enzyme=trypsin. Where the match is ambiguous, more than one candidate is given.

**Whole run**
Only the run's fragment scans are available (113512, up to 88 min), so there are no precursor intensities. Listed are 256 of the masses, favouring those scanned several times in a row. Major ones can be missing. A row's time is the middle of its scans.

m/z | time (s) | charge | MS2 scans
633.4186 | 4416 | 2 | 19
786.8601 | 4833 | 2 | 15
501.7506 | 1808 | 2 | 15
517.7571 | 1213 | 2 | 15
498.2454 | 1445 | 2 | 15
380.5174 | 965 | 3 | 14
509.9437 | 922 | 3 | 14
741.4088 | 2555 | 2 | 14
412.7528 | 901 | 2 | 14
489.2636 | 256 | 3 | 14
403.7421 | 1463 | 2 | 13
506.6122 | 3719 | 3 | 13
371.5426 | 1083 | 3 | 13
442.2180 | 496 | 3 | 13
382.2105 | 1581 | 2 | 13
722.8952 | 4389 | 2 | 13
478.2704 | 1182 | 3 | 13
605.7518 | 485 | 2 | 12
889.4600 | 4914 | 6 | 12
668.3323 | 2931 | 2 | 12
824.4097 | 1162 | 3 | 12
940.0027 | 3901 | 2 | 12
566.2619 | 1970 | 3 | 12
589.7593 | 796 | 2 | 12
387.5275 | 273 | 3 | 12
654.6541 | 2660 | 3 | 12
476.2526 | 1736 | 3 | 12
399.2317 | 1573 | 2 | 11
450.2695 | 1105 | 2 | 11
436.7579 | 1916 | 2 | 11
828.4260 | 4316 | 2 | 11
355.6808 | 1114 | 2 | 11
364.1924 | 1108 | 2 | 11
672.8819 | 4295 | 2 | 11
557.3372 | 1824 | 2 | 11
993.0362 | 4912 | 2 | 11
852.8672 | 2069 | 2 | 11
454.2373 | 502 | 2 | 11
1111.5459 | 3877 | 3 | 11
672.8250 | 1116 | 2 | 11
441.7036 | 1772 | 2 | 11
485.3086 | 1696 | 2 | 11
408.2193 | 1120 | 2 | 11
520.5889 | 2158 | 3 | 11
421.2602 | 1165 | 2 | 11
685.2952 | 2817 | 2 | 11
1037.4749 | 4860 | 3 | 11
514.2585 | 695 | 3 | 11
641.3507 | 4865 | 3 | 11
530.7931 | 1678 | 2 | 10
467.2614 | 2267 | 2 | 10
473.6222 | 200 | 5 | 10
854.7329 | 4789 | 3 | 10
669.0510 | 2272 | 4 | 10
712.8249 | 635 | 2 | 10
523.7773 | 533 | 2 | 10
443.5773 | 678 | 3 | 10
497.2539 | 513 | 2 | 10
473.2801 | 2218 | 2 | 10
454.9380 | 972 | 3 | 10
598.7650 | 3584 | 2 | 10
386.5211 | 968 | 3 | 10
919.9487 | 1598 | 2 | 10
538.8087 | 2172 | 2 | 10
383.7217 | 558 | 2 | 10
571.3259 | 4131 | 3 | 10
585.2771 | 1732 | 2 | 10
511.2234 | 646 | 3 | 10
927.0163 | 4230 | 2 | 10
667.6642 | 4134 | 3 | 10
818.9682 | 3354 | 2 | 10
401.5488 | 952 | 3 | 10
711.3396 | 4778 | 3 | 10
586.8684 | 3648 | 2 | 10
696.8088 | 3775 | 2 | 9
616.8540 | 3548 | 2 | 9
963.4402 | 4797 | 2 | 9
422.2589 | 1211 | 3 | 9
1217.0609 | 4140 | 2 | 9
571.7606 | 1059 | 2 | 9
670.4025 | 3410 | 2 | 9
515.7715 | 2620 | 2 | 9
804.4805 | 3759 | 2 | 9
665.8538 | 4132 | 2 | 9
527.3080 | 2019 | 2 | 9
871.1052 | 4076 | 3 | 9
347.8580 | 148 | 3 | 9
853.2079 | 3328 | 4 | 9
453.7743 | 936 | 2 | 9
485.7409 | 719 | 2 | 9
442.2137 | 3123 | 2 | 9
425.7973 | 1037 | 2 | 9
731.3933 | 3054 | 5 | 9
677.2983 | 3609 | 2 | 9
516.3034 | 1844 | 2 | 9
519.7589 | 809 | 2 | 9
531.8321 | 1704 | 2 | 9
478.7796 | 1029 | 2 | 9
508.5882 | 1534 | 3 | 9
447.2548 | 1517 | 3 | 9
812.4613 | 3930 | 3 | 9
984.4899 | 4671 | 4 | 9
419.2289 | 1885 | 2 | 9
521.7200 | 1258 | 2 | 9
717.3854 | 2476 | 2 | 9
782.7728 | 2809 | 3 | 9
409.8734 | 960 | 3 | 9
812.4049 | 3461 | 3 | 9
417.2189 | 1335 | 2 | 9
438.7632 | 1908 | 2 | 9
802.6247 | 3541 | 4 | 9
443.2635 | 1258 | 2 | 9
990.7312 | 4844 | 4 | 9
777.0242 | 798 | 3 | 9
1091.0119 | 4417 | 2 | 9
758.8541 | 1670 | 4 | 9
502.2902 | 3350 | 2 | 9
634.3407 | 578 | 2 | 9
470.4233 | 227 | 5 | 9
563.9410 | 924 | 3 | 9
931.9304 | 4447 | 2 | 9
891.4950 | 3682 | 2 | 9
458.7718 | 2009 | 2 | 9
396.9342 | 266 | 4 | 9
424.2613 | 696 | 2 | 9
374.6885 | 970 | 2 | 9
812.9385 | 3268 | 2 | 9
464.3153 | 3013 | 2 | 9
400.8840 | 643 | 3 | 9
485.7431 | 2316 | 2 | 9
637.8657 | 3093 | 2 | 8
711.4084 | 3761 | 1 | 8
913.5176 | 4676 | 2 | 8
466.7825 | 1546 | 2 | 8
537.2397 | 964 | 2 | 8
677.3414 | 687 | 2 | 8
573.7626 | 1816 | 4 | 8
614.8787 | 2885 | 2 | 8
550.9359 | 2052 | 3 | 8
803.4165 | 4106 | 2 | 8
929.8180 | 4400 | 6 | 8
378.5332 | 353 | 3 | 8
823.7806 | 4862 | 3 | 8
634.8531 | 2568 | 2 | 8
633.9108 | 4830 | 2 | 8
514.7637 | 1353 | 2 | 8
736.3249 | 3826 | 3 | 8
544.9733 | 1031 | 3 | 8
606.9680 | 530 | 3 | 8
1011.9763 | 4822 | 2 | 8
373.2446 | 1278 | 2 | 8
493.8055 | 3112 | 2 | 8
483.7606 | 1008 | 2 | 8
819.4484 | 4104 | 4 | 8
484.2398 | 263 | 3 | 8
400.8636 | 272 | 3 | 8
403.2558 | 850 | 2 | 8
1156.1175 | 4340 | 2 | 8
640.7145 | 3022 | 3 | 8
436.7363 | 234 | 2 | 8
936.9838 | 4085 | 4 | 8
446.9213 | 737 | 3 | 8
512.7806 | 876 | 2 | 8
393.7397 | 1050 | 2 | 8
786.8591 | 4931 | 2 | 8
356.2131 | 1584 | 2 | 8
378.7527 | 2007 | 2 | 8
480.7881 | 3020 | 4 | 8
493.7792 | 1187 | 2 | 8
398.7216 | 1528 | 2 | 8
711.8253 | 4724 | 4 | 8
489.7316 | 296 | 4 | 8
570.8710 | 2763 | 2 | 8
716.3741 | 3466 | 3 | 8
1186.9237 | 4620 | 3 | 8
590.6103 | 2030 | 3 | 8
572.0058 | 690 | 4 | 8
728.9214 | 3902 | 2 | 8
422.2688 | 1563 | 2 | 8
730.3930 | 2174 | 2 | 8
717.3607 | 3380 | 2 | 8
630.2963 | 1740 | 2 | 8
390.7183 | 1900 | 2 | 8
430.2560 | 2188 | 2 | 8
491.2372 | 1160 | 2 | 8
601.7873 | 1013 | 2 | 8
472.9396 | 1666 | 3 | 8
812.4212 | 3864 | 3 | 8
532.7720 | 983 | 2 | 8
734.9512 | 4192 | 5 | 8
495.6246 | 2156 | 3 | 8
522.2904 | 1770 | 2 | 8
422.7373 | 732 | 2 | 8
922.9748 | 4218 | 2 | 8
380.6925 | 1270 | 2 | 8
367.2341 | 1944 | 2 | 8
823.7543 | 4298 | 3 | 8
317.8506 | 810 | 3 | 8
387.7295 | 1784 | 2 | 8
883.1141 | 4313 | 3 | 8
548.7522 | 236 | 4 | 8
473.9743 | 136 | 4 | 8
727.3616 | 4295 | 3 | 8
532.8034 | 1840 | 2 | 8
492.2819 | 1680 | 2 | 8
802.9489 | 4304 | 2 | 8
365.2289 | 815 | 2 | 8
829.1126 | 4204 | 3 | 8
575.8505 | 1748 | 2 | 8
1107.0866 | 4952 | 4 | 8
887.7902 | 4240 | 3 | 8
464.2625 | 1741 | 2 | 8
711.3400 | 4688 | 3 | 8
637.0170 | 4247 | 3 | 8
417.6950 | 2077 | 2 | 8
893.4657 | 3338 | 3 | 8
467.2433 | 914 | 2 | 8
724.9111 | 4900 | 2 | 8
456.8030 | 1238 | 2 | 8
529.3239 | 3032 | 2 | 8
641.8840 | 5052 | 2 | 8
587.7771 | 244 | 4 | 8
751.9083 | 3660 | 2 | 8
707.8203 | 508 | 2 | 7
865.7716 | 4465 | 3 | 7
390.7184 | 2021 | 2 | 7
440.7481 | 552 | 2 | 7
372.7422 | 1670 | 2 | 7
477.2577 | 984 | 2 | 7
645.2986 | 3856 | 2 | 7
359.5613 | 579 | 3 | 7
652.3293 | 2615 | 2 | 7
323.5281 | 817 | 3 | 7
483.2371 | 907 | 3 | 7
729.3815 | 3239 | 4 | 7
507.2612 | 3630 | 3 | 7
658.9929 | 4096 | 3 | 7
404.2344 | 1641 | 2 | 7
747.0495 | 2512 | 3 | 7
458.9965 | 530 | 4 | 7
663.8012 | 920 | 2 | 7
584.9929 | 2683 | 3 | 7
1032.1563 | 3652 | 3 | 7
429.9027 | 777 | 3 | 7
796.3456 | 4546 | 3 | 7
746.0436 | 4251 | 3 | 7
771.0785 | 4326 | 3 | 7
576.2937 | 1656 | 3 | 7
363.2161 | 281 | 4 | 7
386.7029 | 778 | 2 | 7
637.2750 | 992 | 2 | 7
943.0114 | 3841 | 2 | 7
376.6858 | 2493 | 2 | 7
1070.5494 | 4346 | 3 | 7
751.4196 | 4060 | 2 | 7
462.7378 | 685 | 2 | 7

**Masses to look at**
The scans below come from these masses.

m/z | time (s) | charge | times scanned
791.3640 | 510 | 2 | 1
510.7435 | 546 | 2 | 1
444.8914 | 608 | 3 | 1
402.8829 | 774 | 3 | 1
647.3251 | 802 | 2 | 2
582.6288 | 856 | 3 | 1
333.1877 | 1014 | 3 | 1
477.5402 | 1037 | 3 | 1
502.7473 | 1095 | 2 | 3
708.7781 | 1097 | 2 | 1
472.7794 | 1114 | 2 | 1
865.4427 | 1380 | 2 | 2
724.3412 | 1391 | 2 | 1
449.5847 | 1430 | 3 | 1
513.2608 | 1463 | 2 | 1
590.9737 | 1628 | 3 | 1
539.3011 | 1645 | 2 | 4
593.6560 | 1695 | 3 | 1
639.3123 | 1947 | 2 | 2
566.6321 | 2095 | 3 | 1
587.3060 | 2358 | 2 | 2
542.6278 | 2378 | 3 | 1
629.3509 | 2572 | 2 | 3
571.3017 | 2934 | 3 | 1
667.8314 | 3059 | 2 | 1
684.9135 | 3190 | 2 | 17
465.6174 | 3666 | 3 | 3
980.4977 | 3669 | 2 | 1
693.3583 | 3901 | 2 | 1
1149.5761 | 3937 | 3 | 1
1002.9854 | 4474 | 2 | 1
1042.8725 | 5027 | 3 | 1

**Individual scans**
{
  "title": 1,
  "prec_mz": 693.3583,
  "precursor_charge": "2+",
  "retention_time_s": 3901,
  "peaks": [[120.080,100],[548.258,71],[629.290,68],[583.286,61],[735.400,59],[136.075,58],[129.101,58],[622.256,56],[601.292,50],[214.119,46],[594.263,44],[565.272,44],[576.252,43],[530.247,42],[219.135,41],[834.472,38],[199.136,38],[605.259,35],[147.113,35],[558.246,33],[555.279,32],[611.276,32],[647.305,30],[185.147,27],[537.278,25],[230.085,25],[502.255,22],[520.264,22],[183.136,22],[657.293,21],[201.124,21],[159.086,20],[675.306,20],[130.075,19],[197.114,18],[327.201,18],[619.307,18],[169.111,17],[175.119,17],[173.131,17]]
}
Likeliest peptide: no reliable match

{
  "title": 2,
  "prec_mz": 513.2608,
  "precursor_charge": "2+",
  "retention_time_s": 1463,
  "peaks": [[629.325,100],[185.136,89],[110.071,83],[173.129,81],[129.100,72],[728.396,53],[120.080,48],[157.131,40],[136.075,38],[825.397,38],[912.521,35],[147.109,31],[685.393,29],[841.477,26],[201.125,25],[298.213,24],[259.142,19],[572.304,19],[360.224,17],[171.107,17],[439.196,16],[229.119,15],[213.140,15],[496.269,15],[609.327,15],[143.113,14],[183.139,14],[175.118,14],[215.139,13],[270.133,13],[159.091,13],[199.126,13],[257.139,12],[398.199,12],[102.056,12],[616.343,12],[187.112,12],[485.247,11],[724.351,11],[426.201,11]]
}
Likeliest peptide: SLTDVDFTK
Reliability: favoured
Ion assignments:
y(5)	609.327
y(6)	724.351
y(7)	825.397
b(2)	201.125
a(2)	173.129
Imm-F	120.080

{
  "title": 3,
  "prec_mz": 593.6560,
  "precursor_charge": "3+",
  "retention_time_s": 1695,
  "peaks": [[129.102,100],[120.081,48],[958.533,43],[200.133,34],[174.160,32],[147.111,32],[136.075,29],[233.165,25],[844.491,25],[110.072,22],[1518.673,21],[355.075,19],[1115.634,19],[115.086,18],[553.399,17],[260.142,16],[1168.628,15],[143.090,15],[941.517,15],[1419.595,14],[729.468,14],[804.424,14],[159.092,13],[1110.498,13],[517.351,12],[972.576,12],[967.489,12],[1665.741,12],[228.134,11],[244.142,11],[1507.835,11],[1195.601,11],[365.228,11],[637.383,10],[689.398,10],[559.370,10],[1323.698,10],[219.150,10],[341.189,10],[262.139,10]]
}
Likeliest peptide: AAQALKDIYDWKVEK at M+1
Reliability: secure
Ion assignments:
y(1)	147.111
y(5)	689.398
y(6)	804.424
y(7)	967.489
y(9)	1195.601
y(10)	1323.698
y(1)-18	129.102
a(2)	115.086
Imm-Y	136.075
Imm-W	159.092

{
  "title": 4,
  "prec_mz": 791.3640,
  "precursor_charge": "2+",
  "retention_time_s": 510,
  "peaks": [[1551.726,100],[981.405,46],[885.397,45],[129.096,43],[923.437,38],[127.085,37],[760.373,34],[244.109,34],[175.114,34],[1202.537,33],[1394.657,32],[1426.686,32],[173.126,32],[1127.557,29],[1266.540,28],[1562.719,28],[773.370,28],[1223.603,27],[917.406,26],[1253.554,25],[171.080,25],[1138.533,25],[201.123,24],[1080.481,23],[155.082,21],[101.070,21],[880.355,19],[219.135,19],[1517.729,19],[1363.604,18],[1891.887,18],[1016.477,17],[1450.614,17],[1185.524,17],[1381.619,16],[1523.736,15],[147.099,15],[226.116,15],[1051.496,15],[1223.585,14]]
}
Likeliest peptide: SIQDSQYGVEYHR
Reliability: probable
Ion assignments:
y(6)	760.373
y(7)	923.437
y(8)	1051.496
y(9)	1138.533
y(10)	1253.554
y(11)	1381.619
b(2)	201.123
y(11)-18	1363.604
Imm-Q	101.070

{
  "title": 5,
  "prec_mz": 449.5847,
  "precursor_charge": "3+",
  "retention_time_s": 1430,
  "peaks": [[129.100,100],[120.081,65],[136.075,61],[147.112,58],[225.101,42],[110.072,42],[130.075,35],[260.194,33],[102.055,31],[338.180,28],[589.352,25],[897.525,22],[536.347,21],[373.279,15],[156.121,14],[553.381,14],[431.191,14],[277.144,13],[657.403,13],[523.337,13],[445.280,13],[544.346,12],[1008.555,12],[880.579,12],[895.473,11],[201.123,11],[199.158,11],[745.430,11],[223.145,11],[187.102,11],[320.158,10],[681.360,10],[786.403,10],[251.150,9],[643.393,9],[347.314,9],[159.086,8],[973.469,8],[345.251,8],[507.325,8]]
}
Likeliest peptide: LSHLTEEYLLK at M+1
Reliability: secure
Ion assignments:
y(1)	147.112
y(2)	260.194
y(3)	373.279
y(4)	536.347
y(7)	895.473
y(8)	1008.555
b(2)	201.123
b(3)	338.180
b(6)	681.360
b(8)	973.469
Imm-E	102.055
Imm-H	110.072
Imm-Y	136.075

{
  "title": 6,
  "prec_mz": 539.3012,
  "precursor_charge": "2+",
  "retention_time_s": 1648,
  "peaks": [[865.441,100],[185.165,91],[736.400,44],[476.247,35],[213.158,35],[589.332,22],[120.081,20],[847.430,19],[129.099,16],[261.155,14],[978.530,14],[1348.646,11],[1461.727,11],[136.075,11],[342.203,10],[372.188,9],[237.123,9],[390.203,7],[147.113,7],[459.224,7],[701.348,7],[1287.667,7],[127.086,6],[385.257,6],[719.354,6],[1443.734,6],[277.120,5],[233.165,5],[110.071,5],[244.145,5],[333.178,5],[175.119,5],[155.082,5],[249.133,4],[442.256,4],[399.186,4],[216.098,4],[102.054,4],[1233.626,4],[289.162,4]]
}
Likeliest peptide: VIEFLSQNK
Reliability: secure
Ion assignments:
y(1)	147.113
y(2)	261.155
y(4)	476.247
y(5)	589.332
y(6)	736.400
y(7)	865.441
y(8)	978.530
b(2)	213.158
b(3)	342.203
y(3)-17	372.188
y(4)-17	459.224
y(7)-18	847.430
a(2)	185.165
internal SQ	216.098
internal EF	277.120
internal IEF	390.203
Imm-E	102.054
Imm-F	120.081

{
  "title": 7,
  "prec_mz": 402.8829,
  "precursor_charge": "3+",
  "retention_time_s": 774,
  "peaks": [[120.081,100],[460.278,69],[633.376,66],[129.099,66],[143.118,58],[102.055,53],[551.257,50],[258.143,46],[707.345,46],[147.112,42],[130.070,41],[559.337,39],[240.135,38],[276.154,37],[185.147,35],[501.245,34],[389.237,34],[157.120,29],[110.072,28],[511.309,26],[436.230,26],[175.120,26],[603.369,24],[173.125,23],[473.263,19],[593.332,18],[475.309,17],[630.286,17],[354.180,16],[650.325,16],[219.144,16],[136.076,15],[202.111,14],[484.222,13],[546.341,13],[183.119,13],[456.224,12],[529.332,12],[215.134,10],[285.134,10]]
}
Likeliest peptide: EKNFEVALEK
Reliability: secure
Ion assignments:
y(1)	147.112
y(2)	276.154
y(3)	389.237
y(4)	460.278
y(5)	559.337
b(2)	258.143
y(2)-17^2+	130.070
b(2)-18	240.135
b(3)-18	354.180
b(4)-18	501.245
b(5)-18	630.286
a(1)	102.055
Imm-F	120.081

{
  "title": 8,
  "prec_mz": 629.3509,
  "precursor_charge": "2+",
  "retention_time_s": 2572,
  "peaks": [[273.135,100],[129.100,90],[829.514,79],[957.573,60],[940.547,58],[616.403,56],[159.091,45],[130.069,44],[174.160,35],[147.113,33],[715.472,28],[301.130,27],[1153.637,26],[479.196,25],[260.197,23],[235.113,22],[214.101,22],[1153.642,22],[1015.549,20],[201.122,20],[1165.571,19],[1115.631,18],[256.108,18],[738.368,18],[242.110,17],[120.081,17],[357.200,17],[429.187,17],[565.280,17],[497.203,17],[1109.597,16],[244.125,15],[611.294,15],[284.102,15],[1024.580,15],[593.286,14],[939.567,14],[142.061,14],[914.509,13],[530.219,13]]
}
Likeliest peptide: NWQNVGSLVIK
Reliability: secure
Ion assignments:
y(1)	147.113
y(2)	260.197
y(6)	616.403
y(7)	715.472
y(8)	829.514
y(9)	957.573
b(2)	301.130
b(3)	429.187
y(9)-18	939.567
y(9)-17	940.547
b(2)-17	284.102
a(2)	273.135
internal SL	201.122
Imm-W	159.091

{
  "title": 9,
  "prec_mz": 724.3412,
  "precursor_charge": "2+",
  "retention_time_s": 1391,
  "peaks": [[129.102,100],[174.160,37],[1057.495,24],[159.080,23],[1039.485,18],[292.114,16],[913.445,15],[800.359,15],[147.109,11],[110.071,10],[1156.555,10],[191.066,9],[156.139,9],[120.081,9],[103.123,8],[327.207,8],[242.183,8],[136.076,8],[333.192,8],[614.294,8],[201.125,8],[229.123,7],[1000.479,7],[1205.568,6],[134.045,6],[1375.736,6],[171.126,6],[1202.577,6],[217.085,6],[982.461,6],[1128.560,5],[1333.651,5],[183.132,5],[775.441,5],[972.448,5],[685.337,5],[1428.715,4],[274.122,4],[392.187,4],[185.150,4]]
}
Likeliest peptide: VFTHEADLSGVTGD
Reliability: secure
Ion assignments:
y(1)	134.045
y(2)	191.066
y(3)	292.114
b(5)	614.294
b(6)	685.337
b(7)	800.359
b(8)	913.445
b(9)	1000.479
b(10)	1057.495
b(11)	1156.555
b(9)-18	982.461
b(10)-18	1039.485
Imm-H	110.071
Imm-F	120.081

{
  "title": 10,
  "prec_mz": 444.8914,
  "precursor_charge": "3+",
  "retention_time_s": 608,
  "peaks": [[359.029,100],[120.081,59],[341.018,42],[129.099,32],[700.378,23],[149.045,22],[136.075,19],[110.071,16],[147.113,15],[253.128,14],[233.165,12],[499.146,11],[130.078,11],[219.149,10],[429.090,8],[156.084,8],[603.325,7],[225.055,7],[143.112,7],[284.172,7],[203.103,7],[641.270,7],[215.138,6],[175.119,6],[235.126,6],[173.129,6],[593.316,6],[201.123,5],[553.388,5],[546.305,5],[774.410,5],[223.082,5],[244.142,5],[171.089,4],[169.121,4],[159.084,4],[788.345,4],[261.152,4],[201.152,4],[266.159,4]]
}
Likeliest peptide: FLEENPGYVHK
Reliability: probable
Ion assignments:
y(1)	147.113
y(2)	284.172
y(4)	546.305
y(5)	603.325
y(6)	700.378
a(2)	233.165
Imm-H	110.071
Imm-F	120.081
Imm-Y	136.075

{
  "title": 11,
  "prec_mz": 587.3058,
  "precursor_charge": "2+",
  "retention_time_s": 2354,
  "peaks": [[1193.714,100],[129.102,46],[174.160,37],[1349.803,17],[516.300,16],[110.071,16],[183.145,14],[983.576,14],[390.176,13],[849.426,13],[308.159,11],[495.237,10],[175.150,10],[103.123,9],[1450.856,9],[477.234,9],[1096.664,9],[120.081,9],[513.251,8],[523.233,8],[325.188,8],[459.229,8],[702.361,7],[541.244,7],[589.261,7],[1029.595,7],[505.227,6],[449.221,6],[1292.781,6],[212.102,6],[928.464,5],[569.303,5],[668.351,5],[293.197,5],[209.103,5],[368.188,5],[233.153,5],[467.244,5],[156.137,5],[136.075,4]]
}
Likeliest peptide: NPLFLAQHAY
Reliability: secure
Ion assignments:
y(3)	390.176
y(5)	589.261
y(6)	702.361
y(7)	849.426
b(2)	212.102
b(3)	325.188
b(3)-17	308.159
Imm-H	110.071
Imm-F	120.081
Imm-Y	136.075

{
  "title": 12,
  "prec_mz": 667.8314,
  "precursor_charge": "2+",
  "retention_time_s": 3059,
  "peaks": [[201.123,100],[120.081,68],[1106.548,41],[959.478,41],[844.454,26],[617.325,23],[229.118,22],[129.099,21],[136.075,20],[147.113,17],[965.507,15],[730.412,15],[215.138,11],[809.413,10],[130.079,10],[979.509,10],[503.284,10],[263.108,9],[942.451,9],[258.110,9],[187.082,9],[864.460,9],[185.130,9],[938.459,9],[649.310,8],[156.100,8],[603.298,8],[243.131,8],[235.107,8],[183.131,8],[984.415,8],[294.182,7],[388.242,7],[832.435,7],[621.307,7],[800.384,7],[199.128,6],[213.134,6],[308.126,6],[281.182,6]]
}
Likeliest peptide: DIFDNLNDQLK
Reliability: secure
Ion assignments:
y(1)	147.113
y(4)	503.284
y(5)	617.325
y(6)	730.412
y(7)	844.454
y(8)	959.478
y(9)	1106.548
b(2)	229.118
y(8)-17	942.451
a(2)	201.123
Imm-F	120.081

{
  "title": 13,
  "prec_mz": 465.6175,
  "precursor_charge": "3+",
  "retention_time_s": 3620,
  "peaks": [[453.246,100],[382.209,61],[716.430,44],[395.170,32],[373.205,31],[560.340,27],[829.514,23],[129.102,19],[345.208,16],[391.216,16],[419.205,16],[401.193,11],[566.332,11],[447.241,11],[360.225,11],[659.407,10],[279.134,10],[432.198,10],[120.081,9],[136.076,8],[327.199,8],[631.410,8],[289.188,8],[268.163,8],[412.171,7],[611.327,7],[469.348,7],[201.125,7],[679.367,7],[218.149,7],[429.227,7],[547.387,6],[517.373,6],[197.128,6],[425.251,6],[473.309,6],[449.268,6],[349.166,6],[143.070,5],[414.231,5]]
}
Likeliest peptide: [Delta:H(2)C(2)]-LGANAILGVSLAAAK
Reliability: probable
Ion assignments:
y(2)	218.149
y(3)	289.188
y(4)	360.225
y(5)	473.309
y(6)	560.340
y(7)	659.407
y(8)	716.430
y(9)	829.514
b(2)	197.128
b(3)	268.163
b(4)	382.209
b(5)	453.246
b(6)	566.332
y(1)-18	129.102
y(2)-17	201.125
a(5)	425.251

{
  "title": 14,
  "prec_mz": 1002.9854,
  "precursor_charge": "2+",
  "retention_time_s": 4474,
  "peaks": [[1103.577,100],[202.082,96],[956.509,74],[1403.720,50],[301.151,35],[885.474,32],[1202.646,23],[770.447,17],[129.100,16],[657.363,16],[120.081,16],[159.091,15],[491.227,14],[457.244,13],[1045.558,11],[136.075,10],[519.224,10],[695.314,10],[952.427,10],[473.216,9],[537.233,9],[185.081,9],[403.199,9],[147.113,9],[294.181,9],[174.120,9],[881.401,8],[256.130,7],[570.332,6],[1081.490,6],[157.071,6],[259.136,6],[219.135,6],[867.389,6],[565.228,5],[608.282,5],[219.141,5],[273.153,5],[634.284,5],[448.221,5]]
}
Likeliest peptide: no confident match

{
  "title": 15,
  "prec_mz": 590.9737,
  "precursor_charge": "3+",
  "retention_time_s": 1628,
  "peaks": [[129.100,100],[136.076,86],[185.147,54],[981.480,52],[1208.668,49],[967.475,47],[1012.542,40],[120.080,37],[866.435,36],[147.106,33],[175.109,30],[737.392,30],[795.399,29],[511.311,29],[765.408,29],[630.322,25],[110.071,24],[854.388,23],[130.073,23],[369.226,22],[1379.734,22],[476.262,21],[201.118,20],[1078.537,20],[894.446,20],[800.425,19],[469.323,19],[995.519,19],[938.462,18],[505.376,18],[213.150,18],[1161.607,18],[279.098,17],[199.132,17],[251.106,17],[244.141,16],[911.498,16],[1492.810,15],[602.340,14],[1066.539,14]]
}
Likeliest peptide: YDIGNPVTGDKLEPPR
Reliability: probable
Ion assignments:
y(3)	369.226
y(8)	911.498
y(9)	1012.542
y(11)	1208.668
y(13)	1379.734
y(14)	1492.810
b(2)	279.098
y(9)-17	995.519
a(2)	251.106
Imm-Y	136.076
Another precursor seems to contribute: TPSEYIQWR/2 at m/z 590.29, with y(4) 602.340, y(5) 765.408, y(6) 894.446, y(7) 981.480, y(8) 1078.537

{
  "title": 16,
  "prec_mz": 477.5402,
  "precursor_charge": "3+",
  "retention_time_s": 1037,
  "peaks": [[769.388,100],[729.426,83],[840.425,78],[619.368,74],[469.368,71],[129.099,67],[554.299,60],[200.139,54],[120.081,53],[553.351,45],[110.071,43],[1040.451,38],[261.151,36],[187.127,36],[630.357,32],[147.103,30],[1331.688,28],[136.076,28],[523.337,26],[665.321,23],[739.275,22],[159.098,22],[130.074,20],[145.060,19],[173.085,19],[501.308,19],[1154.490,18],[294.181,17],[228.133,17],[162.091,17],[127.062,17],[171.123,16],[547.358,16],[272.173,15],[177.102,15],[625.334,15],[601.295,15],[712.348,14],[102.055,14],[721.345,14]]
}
Likeliest peptide: GFHIHEFGDNSNG
Reliability: uncertain
Ion assignments:
b(6)	721.345
b(9)	1040.451
b(10)	1154.490
a(2)	177.102
Imm-E	102.055
Imm-H	110.071
Imm-F	120.081

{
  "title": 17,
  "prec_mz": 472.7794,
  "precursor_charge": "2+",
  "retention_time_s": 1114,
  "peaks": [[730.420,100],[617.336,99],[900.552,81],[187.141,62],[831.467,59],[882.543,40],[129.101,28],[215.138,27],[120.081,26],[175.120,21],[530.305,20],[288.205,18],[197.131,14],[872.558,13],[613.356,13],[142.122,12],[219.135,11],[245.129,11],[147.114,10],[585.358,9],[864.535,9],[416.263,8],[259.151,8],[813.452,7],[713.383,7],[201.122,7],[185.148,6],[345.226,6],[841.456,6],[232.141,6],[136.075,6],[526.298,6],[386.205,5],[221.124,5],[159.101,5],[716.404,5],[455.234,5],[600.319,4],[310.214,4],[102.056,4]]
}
Likeliest peptide: ITISNAIGR
Reliability: secure
Ion assignments:
y(1)	175.120
y(2)	232.141
y(3)	345.226
y(4)	416.263
y(5)	530.305
y(6)	617.336
y(7)	730.420
y(8)	831.467
b(2)	215.138
y(8)-18	813.452
b(2)-18	197.131
b(3)-18	310.214
internal IS	201.122
internal ISNA	386.205

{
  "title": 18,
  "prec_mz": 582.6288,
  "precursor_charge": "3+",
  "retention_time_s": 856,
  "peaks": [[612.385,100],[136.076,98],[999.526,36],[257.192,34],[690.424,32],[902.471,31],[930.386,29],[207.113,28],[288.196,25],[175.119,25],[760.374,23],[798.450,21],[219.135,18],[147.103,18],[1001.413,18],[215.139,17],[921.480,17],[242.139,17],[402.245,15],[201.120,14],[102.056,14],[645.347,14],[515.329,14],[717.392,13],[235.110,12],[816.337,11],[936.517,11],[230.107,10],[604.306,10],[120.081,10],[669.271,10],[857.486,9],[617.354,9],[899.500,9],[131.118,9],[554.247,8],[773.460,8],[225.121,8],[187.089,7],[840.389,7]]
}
Likeliest peptide: VEM[Oxidation]KDDLTGEPLVQR
Reliability: probable
Ion assignments:
y(1)	175.119
y(3)	402.245
y(4)	515.329
y(5)	612.385
y(7)	798.450
y(8)	899.500
a(2)	201.120
Imm-E	102.056
Another precursor seems to contribute: YANFDDYEK/2 at m/z 582.74, with b(2) 235.110, y(4) 554.247, y(5) 669.271, y(6) 816.337, y(7) 930.386

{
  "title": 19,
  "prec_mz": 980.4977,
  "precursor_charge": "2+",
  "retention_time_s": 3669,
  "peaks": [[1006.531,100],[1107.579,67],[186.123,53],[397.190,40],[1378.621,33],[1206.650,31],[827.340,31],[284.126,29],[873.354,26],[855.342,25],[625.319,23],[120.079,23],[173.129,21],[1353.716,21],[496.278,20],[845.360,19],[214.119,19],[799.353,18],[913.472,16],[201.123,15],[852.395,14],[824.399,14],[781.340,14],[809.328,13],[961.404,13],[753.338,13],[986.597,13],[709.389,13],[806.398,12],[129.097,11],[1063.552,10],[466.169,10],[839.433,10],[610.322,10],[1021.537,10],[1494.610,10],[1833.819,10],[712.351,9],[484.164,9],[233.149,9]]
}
Likeliest peptide: LSFEEFVTPGTNSVLYR at M+1
Reliability: probable
Ion assignments:
y(9)	1006.531
y(10)	1107.579
y(11)	1206.650
y(12)	1353.716
y(14)^2+	806.398
b(2)	201.123
b(6)	753.338
a(2)	173.129
Imm-F	120.079

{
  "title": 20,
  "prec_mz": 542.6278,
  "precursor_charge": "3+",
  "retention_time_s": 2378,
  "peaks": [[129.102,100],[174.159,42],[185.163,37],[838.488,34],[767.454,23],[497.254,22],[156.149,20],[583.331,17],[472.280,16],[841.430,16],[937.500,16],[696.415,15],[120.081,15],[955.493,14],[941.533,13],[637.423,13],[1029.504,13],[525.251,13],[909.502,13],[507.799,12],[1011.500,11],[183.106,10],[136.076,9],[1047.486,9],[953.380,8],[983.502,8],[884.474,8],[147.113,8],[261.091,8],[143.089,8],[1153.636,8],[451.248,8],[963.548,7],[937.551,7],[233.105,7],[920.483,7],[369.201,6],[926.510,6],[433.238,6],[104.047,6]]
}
Likeliest peptide: LVMETDVAAITLHGR
Reliability: secure
Ion assignments:
y(3)	369.201
y(5)	583.331
y(6)	696.415
y(7)	767.454
y(8)	838.488
y(9)	937.551
y(11)	1153.636
a(2)	185.163

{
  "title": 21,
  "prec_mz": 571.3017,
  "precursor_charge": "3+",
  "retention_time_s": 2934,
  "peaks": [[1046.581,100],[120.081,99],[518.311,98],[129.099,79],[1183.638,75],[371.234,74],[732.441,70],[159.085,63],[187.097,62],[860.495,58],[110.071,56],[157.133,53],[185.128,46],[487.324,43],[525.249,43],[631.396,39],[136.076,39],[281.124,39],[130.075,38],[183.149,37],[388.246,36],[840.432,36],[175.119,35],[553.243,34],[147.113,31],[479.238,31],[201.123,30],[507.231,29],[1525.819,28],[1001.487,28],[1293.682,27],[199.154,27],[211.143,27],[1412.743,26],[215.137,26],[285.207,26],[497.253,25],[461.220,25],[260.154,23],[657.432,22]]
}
Likeliest peptide: ADLTQHWQTIFPVR
Reliability: secure
Ion assignments:
y(1)	175.119
y(3)	371.234
y(4)	518.311
y(5)	631.396
y(6)	732.441
y(7)	860.495
y(8)	1046.581
y(9)	1183.638
y(11)	1412.743
y(12)	1525.819
y(10)-18	1293.682
internal LT	215.137
Imm-H	110.071
Imm-F	120.081

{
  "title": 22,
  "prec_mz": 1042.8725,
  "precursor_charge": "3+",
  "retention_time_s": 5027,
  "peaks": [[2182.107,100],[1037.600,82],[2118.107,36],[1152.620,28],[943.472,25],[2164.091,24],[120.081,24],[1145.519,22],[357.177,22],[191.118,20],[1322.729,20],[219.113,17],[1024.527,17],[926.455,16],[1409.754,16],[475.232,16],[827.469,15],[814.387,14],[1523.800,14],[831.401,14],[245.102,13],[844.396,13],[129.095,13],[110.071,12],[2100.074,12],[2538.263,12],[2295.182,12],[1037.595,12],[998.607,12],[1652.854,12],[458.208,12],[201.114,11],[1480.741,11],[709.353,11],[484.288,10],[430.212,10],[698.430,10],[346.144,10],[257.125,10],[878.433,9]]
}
Likeliest peptide: AFANALDQIPM[Oxidation]TLAENSGLDPIETLSHLK at M+1
Reliability: favoured
Close rivals: AFANALDQIP[Oxidation]MTLAENSGLDPIETLSHLK at M+1 (outside chance)
Ion assignments (first sequence):
y(4)	484.288
y(6)	698.430
y(7)	827.469
y(9)	1037.600
y(10)	1152.620
y(12)	1322.729
y(13)	1409.754
y(14)	1523.800
y(15)	1652.854
y(20)	2182.107
y(21)	2295.182
y(23)	2538.263
b(2)	219.113
b(5)	475.232
b(8)	831.401
y(20)-64	2118.107
y(20)-18	2164.091
b(5)-17	458.208
b(8)-17	814.387
b(9)-18	926.455
b(10)-17	1024.527
a(2)	191.118
internal ANA	257.125
internal PM[Oxidation]T	346.144
internal LDQ	357.177
Imm-H	110.071
Imm-F	120.081

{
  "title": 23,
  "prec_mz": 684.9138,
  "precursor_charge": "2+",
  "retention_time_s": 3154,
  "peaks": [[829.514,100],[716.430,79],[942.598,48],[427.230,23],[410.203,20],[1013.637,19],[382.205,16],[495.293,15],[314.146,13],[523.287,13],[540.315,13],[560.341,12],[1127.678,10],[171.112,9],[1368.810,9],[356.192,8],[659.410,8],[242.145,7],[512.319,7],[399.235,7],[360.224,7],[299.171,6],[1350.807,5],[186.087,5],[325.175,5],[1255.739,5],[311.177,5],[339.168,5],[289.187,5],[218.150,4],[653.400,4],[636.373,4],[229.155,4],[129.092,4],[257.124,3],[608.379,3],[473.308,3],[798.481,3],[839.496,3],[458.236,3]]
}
Compared with scan 13, this peptide measures about 26.02 Da lighter. Shared peaks include that scan's y(2), y(3), y(4), y(5), y(6), y(7), y(8) and y(9). Shifted by that mass: that scan's b(2) to 171.112, b(4) to 356.192, b(5) to 427.230, b(6) to 540.315.
Likeliest peptide: LGANAILGVSLAAAK
Reliability: secure
Ion assignments:
y(2)	218.150
y(3)	289.187
y(4)	360.224
y(5)	473.308
y(6)	560.341
y(7)	659.410
y(8)	716.430
y(9)	829.514
y(10)	942.598
y(11)	1013.637
y(12)	1127.678
y(14)	1255.739
b(2)	171.112
b(4)	356.192
b(5)	427.230
b(6)	540.315
b(7)	653.400
b(4)-17	339.168
b(5)-17	410.203
b(6)-17	523.287
b(7)-17	636.373
a(5)	399.235
a(6)	512.319
internal AN	186.087
internal ANA	257.124
internal NAI	299.171
internal GANA	314.146

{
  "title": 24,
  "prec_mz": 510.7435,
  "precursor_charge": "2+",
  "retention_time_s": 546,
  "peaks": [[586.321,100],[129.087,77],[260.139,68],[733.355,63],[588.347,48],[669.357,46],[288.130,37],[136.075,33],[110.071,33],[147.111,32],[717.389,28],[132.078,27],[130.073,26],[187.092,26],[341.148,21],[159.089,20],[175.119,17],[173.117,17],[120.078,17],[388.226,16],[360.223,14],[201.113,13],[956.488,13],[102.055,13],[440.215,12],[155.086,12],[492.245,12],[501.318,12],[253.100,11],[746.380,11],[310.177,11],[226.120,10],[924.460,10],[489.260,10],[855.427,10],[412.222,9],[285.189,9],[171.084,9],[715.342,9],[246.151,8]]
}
Likeliest peptide: TWM[Oxidation]PENVK
Reliability: secure
Ion assignments:
y(1)	147.111
y(3)	360.223
y(4)	489.260
y(5)	586.321
y(6)	733.355
b(2)	288.130
y(6)-18	715.342
y(7)-64	855.427
a(2)	260.139
Imm-E	102.055
Imm-W	159.089

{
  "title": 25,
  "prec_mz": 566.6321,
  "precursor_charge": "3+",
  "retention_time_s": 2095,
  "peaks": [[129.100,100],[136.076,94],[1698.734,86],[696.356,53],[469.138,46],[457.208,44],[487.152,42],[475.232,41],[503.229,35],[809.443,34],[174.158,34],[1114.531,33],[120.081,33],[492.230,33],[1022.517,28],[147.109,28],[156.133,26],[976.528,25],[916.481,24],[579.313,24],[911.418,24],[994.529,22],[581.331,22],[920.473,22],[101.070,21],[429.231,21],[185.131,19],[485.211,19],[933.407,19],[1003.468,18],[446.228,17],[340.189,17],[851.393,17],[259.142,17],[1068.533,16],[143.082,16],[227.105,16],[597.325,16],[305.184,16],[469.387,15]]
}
Likeliest peptide: EKPELYQIDYLGTK at M+1
Reliability: probable
Ion assignments:
y(3)	305.184
y(5)	581.331
y(6)	696.356
y(7)	809.443
b(5)	597.325
y(8)-17	920.473
b(5)-18	579.313
internal PEL	340.189
Imm-Q	101.070
Imm-Y	136.076

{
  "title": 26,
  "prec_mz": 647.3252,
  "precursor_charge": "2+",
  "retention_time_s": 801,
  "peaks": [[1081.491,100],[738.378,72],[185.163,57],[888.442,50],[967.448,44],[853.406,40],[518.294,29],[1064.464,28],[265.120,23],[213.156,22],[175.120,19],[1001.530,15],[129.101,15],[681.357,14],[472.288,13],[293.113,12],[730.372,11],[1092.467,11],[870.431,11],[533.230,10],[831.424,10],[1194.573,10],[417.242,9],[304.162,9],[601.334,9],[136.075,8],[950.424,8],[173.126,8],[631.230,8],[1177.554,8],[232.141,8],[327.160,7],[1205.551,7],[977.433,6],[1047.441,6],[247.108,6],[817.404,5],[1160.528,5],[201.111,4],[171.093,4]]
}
Likeliest peptide: VLNNDGYTIER
Reliability: secure
Ion assignments:
y(1)	175.120
y(2)	304.162
y(3)	417.242
y(4)	518.294
y(5)	681.357
y(6)	738.378
y(7)	853.406
y(8)	967.448
y(9)	1081.491
y(10)	1194.573
y(8)-17	950.424
y(9)-17	1064.464
y(10)-17	1177.554
a(2)	185.163
internal YT-18	247.108
internal YT	265.120
Imm-Y	136.075

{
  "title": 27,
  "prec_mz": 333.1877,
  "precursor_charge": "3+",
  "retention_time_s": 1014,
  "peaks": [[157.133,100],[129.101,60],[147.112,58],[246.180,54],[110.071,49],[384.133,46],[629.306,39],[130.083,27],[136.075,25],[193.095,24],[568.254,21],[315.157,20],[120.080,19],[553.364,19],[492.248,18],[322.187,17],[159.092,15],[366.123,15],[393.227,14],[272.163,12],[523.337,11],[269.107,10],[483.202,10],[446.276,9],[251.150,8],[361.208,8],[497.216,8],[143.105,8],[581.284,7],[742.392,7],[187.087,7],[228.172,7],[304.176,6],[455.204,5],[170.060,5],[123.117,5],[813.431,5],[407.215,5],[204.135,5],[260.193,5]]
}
Likeliest peptide: ALAIHMDVK
Reliability: secure
Ion assignments:
y(1)	147.112
y(2)	246.180
y(3)	361.208
y(4)	492.248
y(5)	629.306
y(5)^2+	315.157
y(6)	742.392
y(7)	813.431
y(7)^2+	407.215
y(1)-18	129.101
a(2)	157.133
a(3)	228.172
internal IH	251.150
internal HM	269.107
internal AIH	322.187
internal HMD	384.133
internal HMDV	483.202
internal IHMD	497.216
Imm-H	110.071

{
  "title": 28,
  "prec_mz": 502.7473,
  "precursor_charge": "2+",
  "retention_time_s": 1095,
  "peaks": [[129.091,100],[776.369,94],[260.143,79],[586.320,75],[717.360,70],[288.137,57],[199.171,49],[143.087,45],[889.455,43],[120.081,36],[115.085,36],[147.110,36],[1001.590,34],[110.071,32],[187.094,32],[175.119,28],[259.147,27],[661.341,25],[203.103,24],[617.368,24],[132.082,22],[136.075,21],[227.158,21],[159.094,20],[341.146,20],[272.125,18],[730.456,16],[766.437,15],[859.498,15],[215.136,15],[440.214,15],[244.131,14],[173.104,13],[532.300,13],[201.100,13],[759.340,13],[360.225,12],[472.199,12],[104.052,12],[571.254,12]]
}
Against scan 24, this peptide measures about 15.99 Da lighter. Shared peaks include scan 24's b(2), y(1), y(3) and y(5). Moved by the same mass: that scan's y(6) to 717.360.
Likeliest peptide: TWMPENVK
Reliability: probable
Ion assignments:
y(1)	147.110
y(3)	360.225
y(5)	586.320
y(6)	717.360
b(2)	288.137
a(2)	260.143
internal PEN	341.146
internal PENV	440.214
Imm-M	104.052
Imm-W	159.094

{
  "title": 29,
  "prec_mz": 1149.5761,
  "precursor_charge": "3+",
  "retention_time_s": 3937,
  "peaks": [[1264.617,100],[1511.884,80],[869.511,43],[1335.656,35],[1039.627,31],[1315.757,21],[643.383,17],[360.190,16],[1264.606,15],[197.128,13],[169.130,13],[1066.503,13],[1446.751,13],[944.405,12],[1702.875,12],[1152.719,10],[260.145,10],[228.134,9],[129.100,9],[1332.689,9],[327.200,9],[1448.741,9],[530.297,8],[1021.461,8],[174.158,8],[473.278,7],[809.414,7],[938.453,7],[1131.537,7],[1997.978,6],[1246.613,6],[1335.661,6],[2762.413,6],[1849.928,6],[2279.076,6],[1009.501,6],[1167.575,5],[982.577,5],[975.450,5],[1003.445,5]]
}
Likeliest peptide: unassigned

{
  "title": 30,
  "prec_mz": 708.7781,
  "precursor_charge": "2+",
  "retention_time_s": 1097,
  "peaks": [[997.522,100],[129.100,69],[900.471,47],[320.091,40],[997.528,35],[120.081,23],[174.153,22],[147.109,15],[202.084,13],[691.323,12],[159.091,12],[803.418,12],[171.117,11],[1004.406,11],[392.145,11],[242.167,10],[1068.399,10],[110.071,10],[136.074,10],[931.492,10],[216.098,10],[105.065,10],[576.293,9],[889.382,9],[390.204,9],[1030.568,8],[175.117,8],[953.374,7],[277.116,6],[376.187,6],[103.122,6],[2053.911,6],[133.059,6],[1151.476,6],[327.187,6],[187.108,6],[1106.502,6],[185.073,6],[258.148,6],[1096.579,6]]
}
Likeliest peptide: SNFDDM[Oxidation]DWSGAR
Reliability: secure
Ion assignments:
y(1)	175.117
y(4)	390.204
y(5)	576.293
y(6)	691.323
y(8)	953.374
y(9)	1068.399
b(2)	202.084
y(8)-64	889.382
y(9)-64	1004.406
y(10)-64	1151.476
Imm-F	120.081
Imm-W	159.091

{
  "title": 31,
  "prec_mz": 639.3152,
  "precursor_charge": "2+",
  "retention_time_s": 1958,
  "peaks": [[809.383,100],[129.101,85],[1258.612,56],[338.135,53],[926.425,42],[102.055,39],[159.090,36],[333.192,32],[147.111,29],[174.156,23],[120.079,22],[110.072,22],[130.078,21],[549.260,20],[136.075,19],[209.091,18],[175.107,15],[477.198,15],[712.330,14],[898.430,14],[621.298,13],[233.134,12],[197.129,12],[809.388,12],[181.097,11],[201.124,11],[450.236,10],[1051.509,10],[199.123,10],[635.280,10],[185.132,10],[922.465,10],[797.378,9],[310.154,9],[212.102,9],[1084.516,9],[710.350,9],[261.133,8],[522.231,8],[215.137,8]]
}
Likeliest peptide: QPELPYSEWK at M+1
Reliability: secure
Ion assignments:
y(1)	147.111
y(2)	333.192
y(5)	712.330
y(6)	809.383
y(7)	922.465
y(8)	1051.509
y(1)-18	129.101
b(2)-17	209.091
b(3)-17	338.135
b(4)-18	450.236
b(6)-18	710.350
b(7)-18	797.378
b(8)-18	926.425
internal PYSE	477.198
Imm-E	102.055
Imm-Y	136.075
Imm-W	159.090

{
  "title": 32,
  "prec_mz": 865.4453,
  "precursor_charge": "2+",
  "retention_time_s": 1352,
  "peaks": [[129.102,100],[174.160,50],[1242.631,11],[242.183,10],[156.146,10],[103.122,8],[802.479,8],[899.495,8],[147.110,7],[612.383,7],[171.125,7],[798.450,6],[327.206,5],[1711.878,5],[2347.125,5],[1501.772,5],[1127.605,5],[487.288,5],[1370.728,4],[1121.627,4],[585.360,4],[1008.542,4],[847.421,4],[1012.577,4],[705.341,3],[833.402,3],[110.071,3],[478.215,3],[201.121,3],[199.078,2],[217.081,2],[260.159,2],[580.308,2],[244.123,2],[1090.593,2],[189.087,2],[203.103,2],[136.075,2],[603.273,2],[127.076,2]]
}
Relative to scan 18, the neutral mass is about 15.99 Da lighter. Recurring here: scan 18's y(5), y(7) and y(8).
Likeliest peptide: VEMKDDLTGEPLVQR
Reliability: secure
Ion assignments:
y(5)	612.383
y(7)	798.450
y(8)	899.495
y(9)	1012.577
y(10)	1127.605
y(11)	1242.631
y(12)	1370.728
y(13)	1501.772
a(2)	201.121

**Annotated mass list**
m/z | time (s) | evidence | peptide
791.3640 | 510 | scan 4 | SIQDSQYGVEYHR
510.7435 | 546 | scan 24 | TWM[Oxidation]PENVK
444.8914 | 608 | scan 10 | FLEENPGYVHK
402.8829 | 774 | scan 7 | EKNFEVALEK
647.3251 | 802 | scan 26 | VLNNDGYTIER
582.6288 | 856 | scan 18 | VEM[Oxidation]KDDLTGEPLVQR
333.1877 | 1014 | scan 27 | ALAIHMDVK
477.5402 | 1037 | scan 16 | GFHIHEFGDNSNG (uncertain)
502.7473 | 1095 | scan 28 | TWMPENVK
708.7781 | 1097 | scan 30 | SNFDDM[Oxidation]DWSGAR
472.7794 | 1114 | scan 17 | ITISNAIGR
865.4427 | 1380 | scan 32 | VEMKDDLTGEPLVQR
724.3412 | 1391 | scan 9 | VFTHEADLSGVTGD
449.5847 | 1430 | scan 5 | LSHLTEEYLLK at M+1
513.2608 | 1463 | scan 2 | SLTDVDFTK (uncertain)
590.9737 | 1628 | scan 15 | YDIGNPVTGDKLEPPR
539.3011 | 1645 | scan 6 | VIEFLSQNK
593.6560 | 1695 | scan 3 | AAQALKDIYDWKVEK at M+1
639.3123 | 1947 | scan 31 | QPELPYSEWK at M+1
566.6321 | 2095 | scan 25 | EKPELYQIDYLGTK at M+1
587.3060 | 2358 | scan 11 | NPLFLAQHAY
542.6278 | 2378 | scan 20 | LVMETDVAAITLHGR
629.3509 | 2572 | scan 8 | NWQNVGSLVIK
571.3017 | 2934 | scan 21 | ADLTQHWQTIFPVR
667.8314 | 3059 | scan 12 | DIFDNLNDQLK
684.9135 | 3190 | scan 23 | LGANAILGVSLAAAK
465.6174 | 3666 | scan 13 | [Delta:H(2)C(2)]-LGANAILGVSLAAAK
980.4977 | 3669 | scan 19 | LSFEEFVTPGTNSVLYR at M+1
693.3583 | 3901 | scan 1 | unlabelled
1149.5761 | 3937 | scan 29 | unlabelled
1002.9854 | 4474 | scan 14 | unlabelled
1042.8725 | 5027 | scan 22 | AFANALDQIPM[Oxidation]TLAENSGLDPIETLSHLK at M+1 (site uncertain)